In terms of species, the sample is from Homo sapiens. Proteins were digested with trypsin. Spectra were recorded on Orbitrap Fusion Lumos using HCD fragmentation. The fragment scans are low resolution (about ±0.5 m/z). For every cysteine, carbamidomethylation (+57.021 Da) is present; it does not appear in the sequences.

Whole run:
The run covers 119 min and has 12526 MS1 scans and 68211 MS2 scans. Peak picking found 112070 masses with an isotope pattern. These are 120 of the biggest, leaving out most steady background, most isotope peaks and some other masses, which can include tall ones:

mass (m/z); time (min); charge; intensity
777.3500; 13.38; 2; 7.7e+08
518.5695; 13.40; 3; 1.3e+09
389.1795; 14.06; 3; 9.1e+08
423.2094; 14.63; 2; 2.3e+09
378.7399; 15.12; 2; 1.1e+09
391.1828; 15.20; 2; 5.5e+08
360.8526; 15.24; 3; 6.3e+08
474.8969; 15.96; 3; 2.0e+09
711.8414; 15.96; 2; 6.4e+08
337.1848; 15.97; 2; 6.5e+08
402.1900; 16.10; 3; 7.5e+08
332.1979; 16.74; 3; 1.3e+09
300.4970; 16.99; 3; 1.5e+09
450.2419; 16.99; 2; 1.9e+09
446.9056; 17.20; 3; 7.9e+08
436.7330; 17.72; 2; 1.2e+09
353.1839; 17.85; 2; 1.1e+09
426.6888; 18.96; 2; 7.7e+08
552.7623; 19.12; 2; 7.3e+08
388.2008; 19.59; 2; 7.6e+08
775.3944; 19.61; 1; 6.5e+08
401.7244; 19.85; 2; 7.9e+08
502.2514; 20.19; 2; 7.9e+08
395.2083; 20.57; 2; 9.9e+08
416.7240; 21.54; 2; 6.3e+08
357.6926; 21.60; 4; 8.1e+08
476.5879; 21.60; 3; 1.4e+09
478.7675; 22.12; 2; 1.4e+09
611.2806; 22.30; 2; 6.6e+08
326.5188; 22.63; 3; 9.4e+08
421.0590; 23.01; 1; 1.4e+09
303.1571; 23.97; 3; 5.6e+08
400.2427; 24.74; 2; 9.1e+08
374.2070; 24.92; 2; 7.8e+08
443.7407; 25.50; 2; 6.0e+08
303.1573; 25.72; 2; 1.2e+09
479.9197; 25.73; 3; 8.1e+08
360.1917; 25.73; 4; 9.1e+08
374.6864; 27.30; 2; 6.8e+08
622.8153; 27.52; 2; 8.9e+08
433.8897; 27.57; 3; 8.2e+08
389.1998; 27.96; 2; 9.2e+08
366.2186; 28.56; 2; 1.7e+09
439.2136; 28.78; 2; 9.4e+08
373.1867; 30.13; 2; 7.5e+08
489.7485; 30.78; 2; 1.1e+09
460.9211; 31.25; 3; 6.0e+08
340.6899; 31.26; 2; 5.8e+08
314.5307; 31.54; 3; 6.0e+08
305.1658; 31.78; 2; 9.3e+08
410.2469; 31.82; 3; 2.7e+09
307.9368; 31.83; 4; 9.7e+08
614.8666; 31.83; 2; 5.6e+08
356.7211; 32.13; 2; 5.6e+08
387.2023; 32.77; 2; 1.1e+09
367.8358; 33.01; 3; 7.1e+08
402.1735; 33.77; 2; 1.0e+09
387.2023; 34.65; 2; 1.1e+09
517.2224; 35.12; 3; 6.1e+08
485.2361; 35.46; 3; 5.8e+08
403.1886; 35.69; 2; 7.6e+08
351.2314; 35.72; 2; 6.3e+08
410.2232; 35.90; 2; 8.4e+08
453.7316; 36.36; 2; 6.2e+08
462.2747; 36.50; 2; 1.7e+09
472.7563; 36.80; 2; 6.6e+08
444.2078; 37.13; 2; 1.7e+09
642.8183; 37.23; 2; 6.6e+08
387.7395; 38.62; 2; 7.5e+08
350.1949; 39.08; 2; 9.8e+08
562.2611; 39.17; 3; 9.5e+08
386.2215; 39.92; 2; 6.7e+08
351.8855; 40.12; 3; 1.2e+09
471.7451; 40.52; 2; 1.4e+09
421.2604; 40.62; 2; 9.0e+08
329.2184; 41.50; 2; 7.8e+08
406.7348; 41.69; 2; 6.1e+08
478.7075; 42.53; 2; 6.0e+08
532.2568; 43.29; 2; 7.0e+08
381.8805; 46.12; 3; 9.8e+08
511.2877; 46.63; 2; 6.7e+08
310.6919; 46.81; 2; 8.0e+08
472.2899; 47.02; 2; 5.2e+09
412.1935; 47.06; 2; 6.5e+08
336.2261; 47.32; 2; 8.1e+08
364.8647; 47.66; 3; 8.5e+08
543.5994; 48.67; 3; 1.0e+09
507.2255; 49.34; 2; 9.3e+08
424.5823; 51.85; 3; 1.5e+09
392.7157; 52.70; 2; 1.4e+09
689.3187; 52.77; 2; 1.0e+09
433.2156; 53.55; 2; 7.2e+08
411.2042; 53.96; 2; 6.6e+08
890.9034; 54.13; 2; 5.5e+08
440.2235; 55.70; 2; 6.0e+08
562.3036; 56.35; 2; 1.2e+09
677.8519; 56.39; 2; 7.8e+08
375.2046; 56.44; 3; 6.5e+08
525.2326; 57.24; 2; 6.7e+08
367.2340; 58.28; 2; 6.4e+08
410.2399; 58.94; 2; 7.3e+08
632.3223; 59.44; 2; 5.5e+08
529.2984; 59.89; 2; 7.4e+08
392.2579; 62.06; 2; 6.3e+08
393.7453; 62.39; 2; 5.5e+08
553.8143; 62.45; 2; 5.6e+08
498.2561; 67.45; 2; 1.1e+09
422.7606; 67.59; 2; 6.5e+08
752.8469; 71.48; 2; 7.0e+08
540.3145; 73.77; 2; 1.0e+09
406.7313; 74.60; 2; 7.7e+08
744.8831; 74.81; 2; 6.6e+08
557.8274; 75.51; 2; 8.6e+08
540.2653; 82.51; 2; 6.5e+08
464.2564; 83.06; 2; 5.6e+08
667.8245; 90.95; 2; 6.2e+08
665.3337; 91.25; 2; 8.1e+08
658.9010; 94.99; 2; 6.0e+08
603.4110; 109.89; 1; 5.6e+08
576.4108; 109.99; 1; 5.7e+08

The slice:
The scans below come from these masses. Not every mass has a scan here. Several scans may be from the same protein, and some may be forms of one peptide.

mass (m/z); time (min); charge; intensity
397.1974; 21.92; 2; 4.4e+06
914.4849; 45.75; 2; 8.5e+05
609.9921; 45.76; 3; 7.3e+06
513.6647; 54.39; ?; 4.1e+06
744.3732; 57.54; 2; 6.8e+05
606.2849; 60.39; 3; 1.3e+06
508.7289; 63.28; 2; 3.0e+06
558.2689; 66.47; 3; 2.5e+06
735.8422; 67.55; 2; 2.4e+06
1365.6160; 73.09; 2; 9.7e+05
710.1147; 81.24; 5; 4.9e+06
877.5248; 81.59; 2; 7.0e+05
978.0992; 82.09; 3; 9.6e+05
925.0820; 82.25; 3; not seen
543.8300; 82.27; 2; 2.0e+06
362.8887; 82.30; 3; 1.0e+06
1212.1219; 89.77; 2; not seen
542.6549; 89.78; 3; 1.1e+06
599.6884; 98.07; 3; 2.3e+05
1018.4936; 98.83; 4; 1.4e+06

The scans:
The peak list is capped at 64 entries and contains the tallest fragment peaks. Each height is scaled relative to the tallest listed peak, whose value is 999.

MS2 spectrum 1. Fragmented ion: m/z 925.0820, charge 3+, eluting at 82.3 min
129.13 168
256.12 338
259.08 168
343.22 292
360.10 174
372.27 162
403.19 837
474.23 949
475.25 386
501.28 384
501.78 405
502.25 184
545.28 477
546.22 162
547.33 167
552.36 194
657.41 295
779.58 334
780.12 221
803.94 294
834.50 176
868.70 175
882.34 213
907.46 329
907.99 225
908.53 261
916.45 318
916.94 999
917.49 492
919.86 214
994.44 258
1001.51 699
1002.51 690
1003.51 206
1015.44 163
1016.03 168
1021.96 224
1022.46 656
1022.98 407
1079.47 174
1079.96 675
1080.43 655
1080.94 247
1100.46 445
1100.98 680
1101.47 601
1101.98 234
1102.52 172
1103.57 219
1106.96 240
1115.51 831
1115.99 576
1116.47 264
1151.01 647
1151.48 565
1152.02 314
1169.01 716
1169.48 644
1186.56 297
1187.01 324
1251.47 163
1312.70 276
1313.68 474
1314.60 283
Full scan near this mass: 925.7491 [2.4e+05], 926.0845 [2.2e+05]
Annotation:
343.22,y3
547.33,y5
1001.51,y9
501.28,y9^2+
1312.70,y12
907.99,y16^2+
1022.46,y20^2+
1079.96,y21^2+
1151.01,y23^2+
403.19,b3
474.23,b4
545.28,b5
780.12,b16^2+
256.12,b2-H2O
475.25,b4 isotope
546.22,b5 isotope
Top candidate: [+43.0058]-TEEAAADGGGGMQNEPLTPGYHGFPAR, 40%

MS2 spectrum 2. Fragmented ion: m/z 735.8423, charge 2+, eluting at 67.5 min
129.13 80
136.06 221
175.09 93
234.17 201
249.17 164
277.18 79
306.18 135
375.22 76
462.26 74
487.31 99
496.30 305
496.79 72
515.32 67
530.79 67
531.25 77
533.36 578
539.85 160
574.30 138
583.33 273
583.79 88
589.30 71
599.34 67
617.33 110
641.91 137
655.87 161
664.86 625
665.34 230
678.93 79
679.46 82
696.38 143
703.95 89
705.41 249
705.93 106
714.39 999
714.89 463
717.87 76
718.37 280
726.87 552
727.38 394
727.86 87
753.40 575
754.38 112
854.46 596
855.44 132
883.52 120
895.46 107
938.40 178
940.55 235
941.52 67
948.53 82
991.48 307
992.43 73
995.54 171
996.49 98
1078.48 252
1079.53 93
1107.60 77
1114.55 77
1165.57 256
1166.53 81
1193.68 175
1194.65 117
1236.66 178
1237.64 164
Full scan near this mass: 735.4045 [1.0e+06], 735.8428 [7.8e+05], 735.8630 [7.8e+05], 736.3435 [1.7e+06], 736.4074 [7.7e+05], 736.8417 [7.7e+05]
Annotation:
175.09,y1
533.36,y5
696.38,y6
753.40,y7
854.46,y8
991.48,y9
496.30,y9^2+
1078.48,y10
539.85,y10^2+
1165.57,y11
583.33,y11^2+
664.86,y12^2+
306.18,b2
617.33,b5
718.37,b6
938.40,b8
515.32,y5-H2O
487.31,y9-H2O^2+
530.79,y10-H2O^2+
574.30,y11-H2O^2+
655.87,y12-H2O^2+
375.22,b3-H2O
462.26,b4-H2O
599.34,b5-H2O
589.30,a5
726.87,precursor-H2O^2+
136.06,imm. Y
754.38,y7 isotope
855.44,y8 isotope
992.43,y9 isotope
1079.53,y10 isotope
1166.53,y11 isotope
Top candidate: [+43.0058]-VYSSHTGYPGGFR, 85%

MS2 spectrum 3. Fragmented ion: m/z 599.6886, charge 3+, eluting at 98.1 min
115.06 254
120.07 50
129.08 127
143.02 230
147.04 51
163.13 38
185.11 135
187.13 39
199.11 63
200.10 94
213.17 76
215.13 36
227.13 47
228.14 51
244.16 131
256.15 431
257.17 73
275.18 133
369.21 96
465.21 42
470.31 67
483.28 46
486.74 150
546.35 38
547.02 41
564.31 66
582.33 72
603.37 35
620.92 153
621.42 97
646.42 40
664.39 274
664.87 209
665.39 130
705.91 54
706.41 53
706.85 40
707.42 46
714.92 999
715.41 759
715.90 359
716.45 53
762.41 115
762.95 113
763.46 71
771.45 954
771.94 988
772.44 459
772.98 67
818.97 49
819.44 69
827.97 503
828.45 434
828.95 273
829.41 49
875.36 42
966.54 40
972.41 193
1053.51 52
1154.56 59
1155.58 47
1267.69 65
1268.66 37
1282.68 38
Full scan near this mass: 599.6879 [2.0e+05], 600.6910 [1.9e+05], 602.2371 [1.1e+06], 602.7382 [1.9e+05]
Annotation:
147.04,y1
275.18,y2
646.42,y5
620.92,y10^2+
664.39,y11^2+
714.92,y12^2+
771.94,y13^2+
827.97,y14^2+
143.02,b1
256.15,b2
369.21,b3
185.11,b3^2+
470.31,b4
705.91,y12-H2O^2+
115.06,a1
228.14,a2
762.41,b13^2+ or y13-H2O^2+
Top candidate: [+43.0058]-VILTSPLIRDELEKK, 90%

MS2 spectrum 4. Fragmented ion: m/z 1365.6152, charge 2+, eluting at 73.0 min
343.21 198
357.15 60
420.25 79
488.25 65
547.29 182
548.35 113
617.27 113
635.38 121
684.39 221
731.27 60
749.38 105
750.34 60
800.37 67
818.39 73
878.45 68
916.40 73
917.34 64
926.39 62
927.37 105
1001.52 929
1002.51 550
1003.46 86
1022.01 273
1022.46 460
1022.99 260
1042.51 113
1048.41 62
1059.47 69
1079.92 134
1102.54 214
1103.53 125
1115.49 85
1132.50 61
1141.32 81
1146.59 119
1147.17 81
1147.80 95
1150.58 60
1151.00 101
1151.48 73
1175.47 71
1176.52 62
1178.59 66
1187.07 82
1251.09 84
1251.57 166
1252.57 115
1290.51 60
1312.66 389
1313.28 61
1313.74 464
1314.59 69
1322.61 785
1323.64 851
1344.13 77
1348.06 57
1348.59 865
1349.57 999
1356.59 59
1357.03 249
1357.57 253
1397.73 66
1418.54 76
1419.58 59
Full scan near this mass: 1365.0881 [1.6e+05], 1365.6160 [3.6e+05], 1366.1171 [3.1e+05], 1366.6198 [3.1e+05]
Annotation:
343.21,y3
547.29,y5
684.39,y6
1001.52,y9
1102.54,y10
1312.66,y12
1022.46,y20^2+
1115.49,y22^2+
1151.00,y23^2+
916.40,b11
1175.47,b13
1418.54,b15
1356.59,precursor-H2O^2+
1357.57,precursor-NH3^2+
1002.51,y9 isotope
1103.53,y10 isotope
1176.52,b13 isotope
1419.58,b15 isotope
Top candidate: TEEAAADGGGGMQNEPLTPGYHGFPAR, 99%

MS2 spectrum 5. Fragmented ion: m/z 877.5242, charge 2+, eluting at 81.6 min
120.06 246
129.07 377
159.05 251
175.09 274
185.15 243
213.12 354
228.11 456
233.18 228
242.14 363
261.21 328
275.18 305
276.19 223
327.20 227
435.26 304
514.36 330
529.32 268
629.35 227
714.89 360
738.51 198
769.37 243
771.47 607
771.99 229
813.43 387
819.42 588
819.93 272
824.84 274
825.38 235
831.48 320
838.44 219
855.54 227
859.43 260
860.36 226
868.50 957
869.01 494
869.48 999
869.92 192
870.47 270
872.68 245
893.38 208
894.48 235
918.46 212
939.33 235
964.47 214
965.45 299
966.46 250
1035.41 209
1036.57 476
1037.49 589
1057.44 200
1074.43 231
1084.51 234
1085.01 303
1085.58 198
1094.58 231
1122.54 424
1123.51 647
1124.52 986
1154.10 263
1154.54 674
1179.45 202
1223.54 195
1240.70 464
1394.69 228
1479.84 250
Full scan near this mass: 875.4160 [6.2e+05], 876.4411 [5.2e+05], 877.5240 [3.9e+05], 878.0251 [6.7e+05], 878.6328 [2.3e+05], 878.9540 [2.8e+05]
Against scan 3, this peptide measures about 43.01 Da lighter. Shared peaks include that scan's y2, y12^2+ and y13^2+. Moved by the same mass: that scan's b2 to 213.12.
Annotation:
275.18,y2
1240.70,y10
714.89,y12^2+
771.47,y13^2+
213.12,b2
514.36,b5
1479.84,b13
129.07,y1-H2O
629.35,y5-NH3
185.15,a2
868.50,precursor-H2O^2+
869.48,precursor-NH3^2+
Top candidate: VILTSPLIRDELEKK, 90%

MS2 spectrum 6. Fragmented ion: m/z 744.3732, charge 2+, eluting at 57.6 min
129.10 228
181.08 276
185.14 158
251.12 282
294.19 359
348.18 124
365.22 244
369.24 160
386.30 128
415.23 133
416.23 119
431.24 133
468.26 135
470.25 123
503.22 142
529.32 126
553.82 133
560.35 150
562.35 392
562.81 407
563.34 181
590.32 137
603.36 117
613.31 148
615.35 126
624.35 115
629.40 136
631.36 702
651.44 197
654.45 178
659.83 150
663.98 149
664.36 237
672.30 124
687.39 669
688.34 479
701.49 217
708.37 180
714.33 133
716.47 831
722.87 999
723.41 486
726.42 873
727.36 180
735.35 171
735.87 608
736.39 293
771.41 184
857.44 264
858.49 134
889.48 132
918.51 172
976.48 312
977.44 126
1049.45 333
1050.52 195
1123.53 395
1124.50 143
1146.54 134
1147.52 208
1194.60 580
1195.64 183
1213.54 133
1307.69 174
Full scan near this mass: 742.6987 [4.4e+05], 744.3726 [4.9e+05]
Annotation:
590.32,y4
889.48,y7
976.48,y8
1123.53,y9
562.35,y9^2+
1194.60,y10
1307.69,y11
654.45,y11^2+
181.08,b1
294.19,b2
365.22,b3
1213.54,b10
129.10,y1-H2O
735.35,precursor-H2O^2+
977.44,y8 isotope
1124.50,y9 isotope
1195.64,y10 isotope
Top candidate: [+43.0058]-HIAFSGNKWEQK, 85%

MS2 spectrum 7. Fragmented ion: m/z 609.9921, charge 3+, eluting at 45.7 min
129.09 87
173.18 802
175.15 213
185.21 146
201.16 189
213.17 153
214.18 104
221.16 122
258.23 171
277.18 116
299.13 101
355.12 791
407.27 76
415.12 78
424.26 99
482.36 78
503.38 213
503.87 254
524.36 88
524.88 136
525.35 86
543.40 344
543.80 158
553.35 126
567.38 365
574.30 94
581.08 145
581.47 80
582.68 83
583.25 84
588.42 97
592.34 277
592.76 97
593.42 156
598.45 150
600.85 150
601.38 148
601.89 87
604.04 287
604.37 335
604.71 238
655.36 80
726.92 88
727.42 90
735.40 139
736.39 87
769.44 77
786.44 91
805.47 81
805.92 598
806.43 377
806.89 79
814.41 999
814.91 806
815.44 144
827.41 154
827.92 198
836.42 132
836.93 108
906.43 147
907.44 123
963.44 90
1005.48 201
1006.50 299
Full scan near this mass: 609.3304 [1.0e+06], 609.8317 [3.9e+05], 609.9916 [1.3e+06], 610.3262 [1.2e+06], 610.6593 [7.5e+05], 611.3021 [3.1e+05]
Annotation:
175.15,y1
415.12,y8^2+
598.45,y11^2+
655.36,y12^2+
735.40,y13^2+
814.41,y15^2+
543.40,y15^3+
201.16,b2
258.23,b3
592.76,b12^2+
827.92,b16^2+
173.18,a2
604.37,precursor-H2O^3+
Top candidate: SIGTCNRPLGAGEALRR, 99%

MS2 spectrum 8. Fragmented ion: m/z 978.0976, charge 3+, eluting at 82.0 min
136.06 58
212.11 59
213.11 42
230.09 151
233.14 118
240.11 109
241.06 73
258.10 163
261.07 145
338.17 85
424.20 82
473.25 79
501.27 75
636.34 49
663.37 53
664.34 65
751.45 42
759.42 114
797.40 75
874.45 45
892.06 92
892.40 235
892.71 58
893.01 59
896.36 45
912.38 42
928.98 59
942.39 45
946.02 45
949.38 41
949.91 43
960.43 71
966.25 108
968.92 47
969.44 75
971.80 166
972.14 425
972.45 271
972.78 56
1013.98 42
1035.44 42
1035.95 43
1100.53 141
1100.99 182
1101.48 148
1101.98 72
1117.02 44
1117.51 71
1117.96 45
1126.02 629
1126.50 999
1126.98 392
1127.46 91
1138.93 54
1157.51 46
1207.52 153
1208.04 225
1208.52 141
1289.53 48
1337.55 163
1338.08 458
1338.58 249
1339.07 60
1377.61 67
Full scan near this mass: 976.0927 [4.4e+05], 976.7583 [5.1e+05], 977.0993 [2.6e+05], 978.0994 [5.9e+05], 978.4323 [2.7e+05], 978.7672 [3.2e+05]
Annotation:
759.42,y6
1157.51,y9
1377.61,y11
949.38,y15^2+
1013.98,y16^2+
1126.50,y18^2+
1208.04,y19^2+
1289.53,y20^2+
1338.08,y21^2+
892.40,y21^3+
258.10,b2
1035.44,b8
240.11,b2-H2O
338.17,b3-NH3
501.27,b4-NH3
663.37,b5-H2O
664.34,b5-NH3
230.09,a2
972.14,precursor-H2O^3+
136.06,imm. Y
Top candidate: QEPYYPQQ[+0.9840]YGHYGYNQRPPYGYY, 50% or QEPYYPQQYGHYGYNQRPPYGYY as its M+1 isotope, 25% or QEPYYPQ[+0.9840]QYGHYGYNQRPPYGYY, 10%

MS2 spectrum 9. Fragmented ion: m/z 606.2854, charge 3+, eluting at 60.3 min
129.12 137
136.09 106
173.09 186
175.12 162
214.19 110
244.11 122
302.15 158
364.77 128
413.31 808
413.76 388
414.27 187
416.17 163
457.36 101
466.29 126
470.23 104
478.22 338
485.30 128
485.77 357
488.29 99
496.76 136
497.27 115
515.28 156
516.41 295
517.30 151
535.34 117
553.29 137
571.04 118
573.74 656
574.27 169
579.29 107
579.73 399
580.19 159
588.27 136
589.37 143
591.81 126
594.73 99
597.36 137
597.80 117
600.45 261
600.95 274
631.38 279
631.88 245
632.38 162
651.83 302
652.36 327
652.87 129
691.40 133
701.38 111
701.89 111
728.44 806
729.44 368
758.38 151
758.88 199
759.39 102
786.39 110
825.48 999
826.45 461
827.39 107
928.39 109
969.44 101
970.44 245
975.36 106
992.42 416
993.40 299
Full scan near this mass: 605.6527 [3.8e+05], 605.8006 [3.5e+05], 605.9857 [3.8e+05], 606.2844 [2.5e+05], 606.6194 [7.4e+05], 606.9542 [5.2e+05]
Annotation:
175.12,y1
516.41,y4
631.38,y5
728.44,y6
364.77,y6^2+
825.48,y7
413.31,y7^2+
701.38,y12^2+
758.38,y13^2+
173.09,b2
302.15,b3
416.17,b4
515.28,b5
992.42,b9
496.76,b9^2+
574.27,a6
729.44,y6 isotope
826.45,y7 isotope
993.40,b9 isotope
Top candidate: DGENVSM[+15.9949]KDPPDLLDR, 99%

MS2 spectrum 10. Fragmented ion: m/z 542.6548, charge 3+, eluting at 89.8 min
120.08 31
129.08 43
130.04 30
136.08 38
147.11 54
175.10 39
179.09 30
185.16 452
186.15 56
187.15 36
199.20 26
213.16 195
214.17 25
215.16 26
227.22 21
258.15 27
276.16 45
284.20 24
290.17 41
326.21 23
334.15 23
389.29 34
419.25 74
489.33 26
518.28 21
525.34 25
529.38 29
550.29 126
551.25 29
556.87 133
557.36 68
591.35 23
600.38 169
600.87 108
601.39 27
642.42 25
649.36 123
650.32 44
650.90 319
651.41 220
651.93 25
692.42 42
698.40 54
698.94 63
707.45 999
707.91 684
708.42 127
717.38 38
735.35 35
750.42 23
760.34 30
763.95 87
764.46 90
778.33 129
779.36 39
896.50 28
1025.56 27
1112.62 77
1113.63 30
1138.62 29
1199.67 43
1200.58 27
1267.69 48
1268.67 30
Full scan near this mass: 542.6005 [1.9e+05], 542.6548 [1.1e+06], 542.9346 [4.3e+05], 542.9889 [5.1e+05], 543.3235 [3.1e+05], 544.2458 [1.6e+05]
Relative to scan 5, the neutral mass is about 128.09 Da lighter. The peaks in common include that scan's b2. Moved by the same mass, divided by the ion's charge: that scan's y2 to 147.11 (y1 here), y10 to 1112.62 (y9 here), y12^2+ to 650.90 (y11^2+ here), y13^2+ to 707.45 (y12^2+ here).
Annotation:
147.11,y1
276.16,y2
389.29,y3
518.28,y4
1112.62,y9
556.87,y9^2+
1199.67,y10
600.38,y10^2+
650.90,y11^2+
707.45,y12^2+
763.95,y13^2+
213.16,b2
326.21,b3
419.25,b8^2+
129.08,y1-H2O
258.15,y2-H2O
185.16,a2
1113.63,y9 isotope
1200.58,y10 isotope
Top candidate: VILTSPLIRDELEK, 99%

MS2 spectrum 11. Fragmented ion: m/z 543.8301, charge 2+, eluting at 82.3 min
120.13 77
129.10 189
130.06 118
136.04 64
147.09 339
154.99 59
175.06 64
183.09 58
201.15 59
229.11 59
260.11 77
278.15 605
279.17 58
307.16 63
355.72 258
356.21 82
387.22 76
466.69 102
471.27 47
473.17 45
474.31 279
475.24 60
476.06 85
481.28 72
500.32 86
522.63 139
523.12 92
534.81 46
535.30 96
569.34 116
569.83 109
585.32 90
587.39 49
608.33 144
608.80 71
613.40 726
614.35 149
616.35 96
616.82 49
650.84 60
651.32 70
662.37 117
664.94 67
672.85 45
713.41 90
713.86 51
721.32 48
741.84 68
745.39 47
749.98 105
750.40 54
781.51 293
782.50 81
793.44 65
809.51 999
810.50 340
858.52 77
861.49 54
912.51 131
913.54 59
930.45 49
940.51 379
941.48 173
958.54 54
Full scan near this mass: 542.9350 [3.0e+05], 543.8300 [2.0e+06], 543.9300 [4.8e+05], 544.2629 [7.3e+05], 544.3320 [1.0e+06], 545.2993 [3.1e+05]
Annotation:
147.09,y1
278.15,y2
474.31,y4
587.39,y5
387.22,b3
500.32,b4
613.40,b5
355.72,b6^2+
809.51,b7
940.51,b8
569.34,y5-H2O
129.10,a1 or y1-H2O
781.51,a7 or y7-H2O
912.51,a8 or y8-H2O
534.81,precursor-H2O^2+
475.24,y4 isotope
614.35,b5 isotope
810.50,b7 isotope
941.48,b8 isotope
Top candidate: RMVLLPVMK, 99%

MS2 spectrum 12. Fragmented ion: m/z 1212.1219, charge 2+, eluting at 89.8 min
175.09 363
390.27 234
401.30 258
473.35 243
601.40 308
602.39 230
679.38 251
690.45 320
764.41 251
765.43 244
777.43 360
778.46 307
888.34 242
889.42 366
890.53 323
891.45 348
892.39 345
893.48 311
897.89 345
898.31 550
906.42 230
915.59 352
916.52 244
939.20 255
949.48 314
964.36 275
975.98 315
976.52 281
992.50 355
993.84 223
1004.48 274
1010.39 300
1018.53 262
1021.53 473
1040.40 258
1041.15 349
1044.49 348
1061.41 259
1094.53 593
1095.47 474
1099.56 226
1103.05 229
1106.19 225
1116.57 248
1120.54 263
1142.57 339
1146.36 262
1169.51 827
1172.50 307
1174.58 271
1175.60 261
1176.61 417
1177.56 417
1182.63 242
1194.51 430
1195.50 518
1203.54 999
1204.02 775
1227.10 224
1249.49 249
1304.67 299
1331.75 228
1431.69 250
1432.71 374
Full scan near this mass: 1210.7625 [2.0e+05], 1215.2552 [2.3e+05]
Annotation:
175.09,y1
401.30,y3
915.59,y8
1174.58,y10
1431.69,y12
975.98,y16^2+
1040.40,y17^2+
473.35,b4
764.41,b6
1120.54,b9
601.40,y5 or b5
916.52,y8 isotope
Top candidate: LTEEKYQVEQCVNEASIIIR as its M+1 isotope, 95%

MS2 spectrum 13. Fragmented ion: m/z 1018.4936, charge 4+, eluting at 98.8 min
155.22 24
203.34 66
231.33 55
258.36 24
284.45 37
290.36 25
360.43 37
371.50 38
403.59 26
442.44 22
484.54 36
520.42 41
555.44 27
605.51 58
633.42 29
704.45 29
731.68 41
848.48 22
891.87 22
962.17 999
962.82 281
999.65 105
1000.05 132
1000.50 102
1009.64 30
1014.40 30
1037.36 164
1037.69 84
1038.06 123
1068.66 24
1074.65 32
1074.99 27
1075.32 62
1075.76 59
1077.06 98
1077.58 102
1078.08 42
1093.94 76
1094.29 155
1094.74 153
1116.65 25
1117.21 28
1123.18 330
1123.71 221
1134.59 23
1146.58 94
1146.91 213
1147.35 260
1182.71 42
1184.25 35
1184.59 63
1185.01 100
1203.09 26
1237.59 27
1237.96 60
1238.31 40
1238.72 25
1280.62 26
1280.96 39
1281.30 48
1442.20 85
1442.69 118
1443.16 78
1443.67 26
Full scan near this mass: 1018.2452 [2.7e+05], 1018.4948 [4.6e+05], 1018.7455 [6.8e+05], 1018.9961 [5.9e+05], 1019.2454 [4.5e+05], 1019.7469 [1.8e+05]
Annotation:
1182.71,y10
1077.06,y18^2+
1134.59,y19^2+
1203.09,y20^2+
1442.20,y26^2+
962.17,y26^3+
1037.36,y28^3+
1094.29,y30^3+
1123.18,y31^3+
1146.91,y32^3+
633.42,b5
704.45,b6
848.48,b8
1074.65,b10
Top candidate: VMECLASGILLPGGPGLHDPCERDPTDALSYMTIQQK as its M+1 isotope, 40%

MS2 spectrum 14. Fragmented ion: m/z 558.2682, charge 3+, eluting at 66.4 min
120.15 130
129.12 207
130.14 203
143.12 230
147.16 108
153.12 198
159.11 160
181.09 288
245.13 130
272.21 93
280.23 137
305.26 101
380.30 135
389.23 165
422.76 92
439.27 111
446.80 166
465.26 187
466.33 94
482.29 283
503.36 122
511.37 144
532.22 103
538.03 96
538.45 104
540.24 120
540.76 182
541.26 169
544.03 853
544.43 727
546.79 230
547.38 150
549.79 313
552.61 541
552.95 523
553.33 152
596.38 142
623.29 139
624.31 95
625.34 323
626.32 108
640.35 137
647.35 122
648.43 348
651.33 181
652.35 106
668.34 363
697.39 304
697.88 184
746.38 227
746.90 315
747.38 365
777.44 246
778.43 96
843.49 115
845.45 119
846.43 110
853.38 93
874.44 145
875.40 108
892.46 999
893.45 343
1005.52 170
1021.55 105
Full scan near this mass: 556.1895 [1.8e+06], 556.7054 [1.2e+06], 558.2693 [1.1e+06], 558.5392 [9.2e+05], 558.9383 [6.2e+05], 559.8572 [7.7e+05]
Annotation:
147.16,y1
305.26,y3
547.38,y5
648.43,y6
777.44,y7
389.23,y7^2+
892.46,y8
446.80,y8^2+
1005.52,y9
503.36,y9^2+
596.38,y10^2+
697.39,y12^2+
746.90,y13^2+
181.09,b1
280.23,b2
482.29,b4
668.34,b5
129.12,y1-H2O
640.35,a5
153.12,a1 or y3^2+
552.61,precursor-H2O^3+
159.11,imm. W
778.43,y7 isotope
893.45,y8 isotope
Top candidate: [+43.0058]-HVSDWLDETNKGTK, 85%

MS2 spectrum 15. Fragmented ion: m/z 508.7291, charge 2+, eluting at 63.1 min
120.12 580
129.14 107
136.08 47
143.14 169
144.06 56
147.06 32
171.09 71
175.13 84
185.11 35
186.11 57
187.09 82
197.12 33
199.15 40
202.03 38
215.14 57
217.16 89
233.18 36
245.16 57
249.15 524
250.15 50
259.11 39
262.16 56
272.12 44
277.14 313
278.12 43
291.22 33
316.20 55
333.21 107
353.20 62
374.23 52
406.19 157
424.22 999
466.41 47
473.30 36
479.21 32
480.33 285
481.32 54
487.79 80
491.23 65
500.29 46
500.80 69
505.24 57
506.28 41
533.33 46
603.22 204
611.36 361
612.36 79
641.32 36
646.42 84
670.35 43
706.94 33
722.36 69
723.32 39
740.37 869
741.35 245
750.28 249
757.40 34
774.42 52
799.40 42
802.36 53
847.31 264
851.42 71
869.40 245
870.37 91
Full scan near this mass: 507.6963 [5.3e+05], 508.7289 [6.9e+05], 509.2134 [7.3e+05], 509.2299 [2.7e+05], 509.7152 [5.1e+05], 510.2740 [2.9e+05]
Annotation:
175.13,y1
262.16,y2
333.21,y3
480.33,y4
611.36,y5
740.37,y6
869.40,y7
277.14,b2
406.19,b3
245.16,y2-NH3
316.20,y3-NH3
722.36,y6-H2O
851.42,y7-H2O
259.11,b2-H2O
249.15,a2
481.32,y4 isotope
612.36,y5 isotope
741.35,y6 isotope
870.37,y7 isotope
Top candidate: FEEMFASR, 99%

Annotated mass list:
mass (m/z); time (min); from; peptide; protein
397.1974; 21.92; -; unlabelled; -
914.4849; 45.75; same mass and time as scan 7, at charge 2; SIGTCNRPLGAGEALRR; STRBP
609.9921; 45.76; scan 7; SIGTCNRPLGAGEALRR; STRBP
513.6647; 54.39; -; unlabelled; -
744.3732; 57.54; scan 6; [+43.0058]-HIAFSGNKWEQK; MRPL13
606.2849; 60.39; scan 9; DGENVSM[+15.9949]KDPPDLLDR; STRBP
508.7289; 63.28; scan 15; FEEMFASR; RAMAC (or a close relative)
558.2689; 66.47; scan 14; [+43.0058]-HVSDWLDETNKGTK; STRBP
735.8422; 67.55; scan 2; [+43.0058]-VYSSHTGYPGGFR; MRPL13
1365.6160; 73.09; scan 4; TEEAAADGGGGMQNEPLTPGYHGFPAR; RBFOX2
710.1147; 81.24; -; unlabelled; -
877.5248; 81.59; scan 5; VILTSPLIRDELEKK; STRBP
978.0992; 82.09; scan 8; QEPYYPQQ[+0.9840]YGHYGYNQRPPYGYY (modification uncertain); RAMAC (or a close relative)
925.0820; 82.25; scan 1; [+43.0058]-TEEAAADGGGGMQNEPLTPGYHGFPAR (only a guess); RBFOX2, if the peptide is right
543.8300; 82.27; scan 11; RMVLLPVMK; STRBP
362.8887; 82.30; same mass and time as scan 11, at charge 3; RMVLLPVMK; STRBP
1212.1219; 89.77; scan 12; LTEEKYQVEQCVNEASIIIR as its M+1 isotope; STRBP
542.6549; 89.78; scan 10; VILTSPLIRDELEK; STRBP
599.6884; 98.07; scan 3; [+43.0058]-VILTSPLIRDELEKK; STRBP
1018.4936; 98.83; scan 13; VMECLASGILLPGGPGLHDPCERDPTDALSYMTIQQK as its M+1 isotope (only a guess); STRBP, if the peptide is right

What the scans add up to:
- Scans 2 and 6: 2 peptides of Large ribosomal subunit protein uL13m (MRPL13, Q9BYD1). These scans cover residues 64-88 of its 178 residues.
- Scans 3, 5, 7, 9, 10, 11, 12 and 14: 7 peptides of Spermatid perinuclear RNA-binding protein (STRBP, Q96SI9). These scans cover residues 44-57, 132-151, 162-192, 250-266 and 652-660 of its 672 residues. Scan 13 may belong here too.
- Scans 8 and 15: 2 peptides of RNA guanine-N7 methyltransferase activating subunit (RAMAC, Q9BTL3). These scans cover residues 11-18 and 96-118 of its 118 residues. Each could also come from a close relative.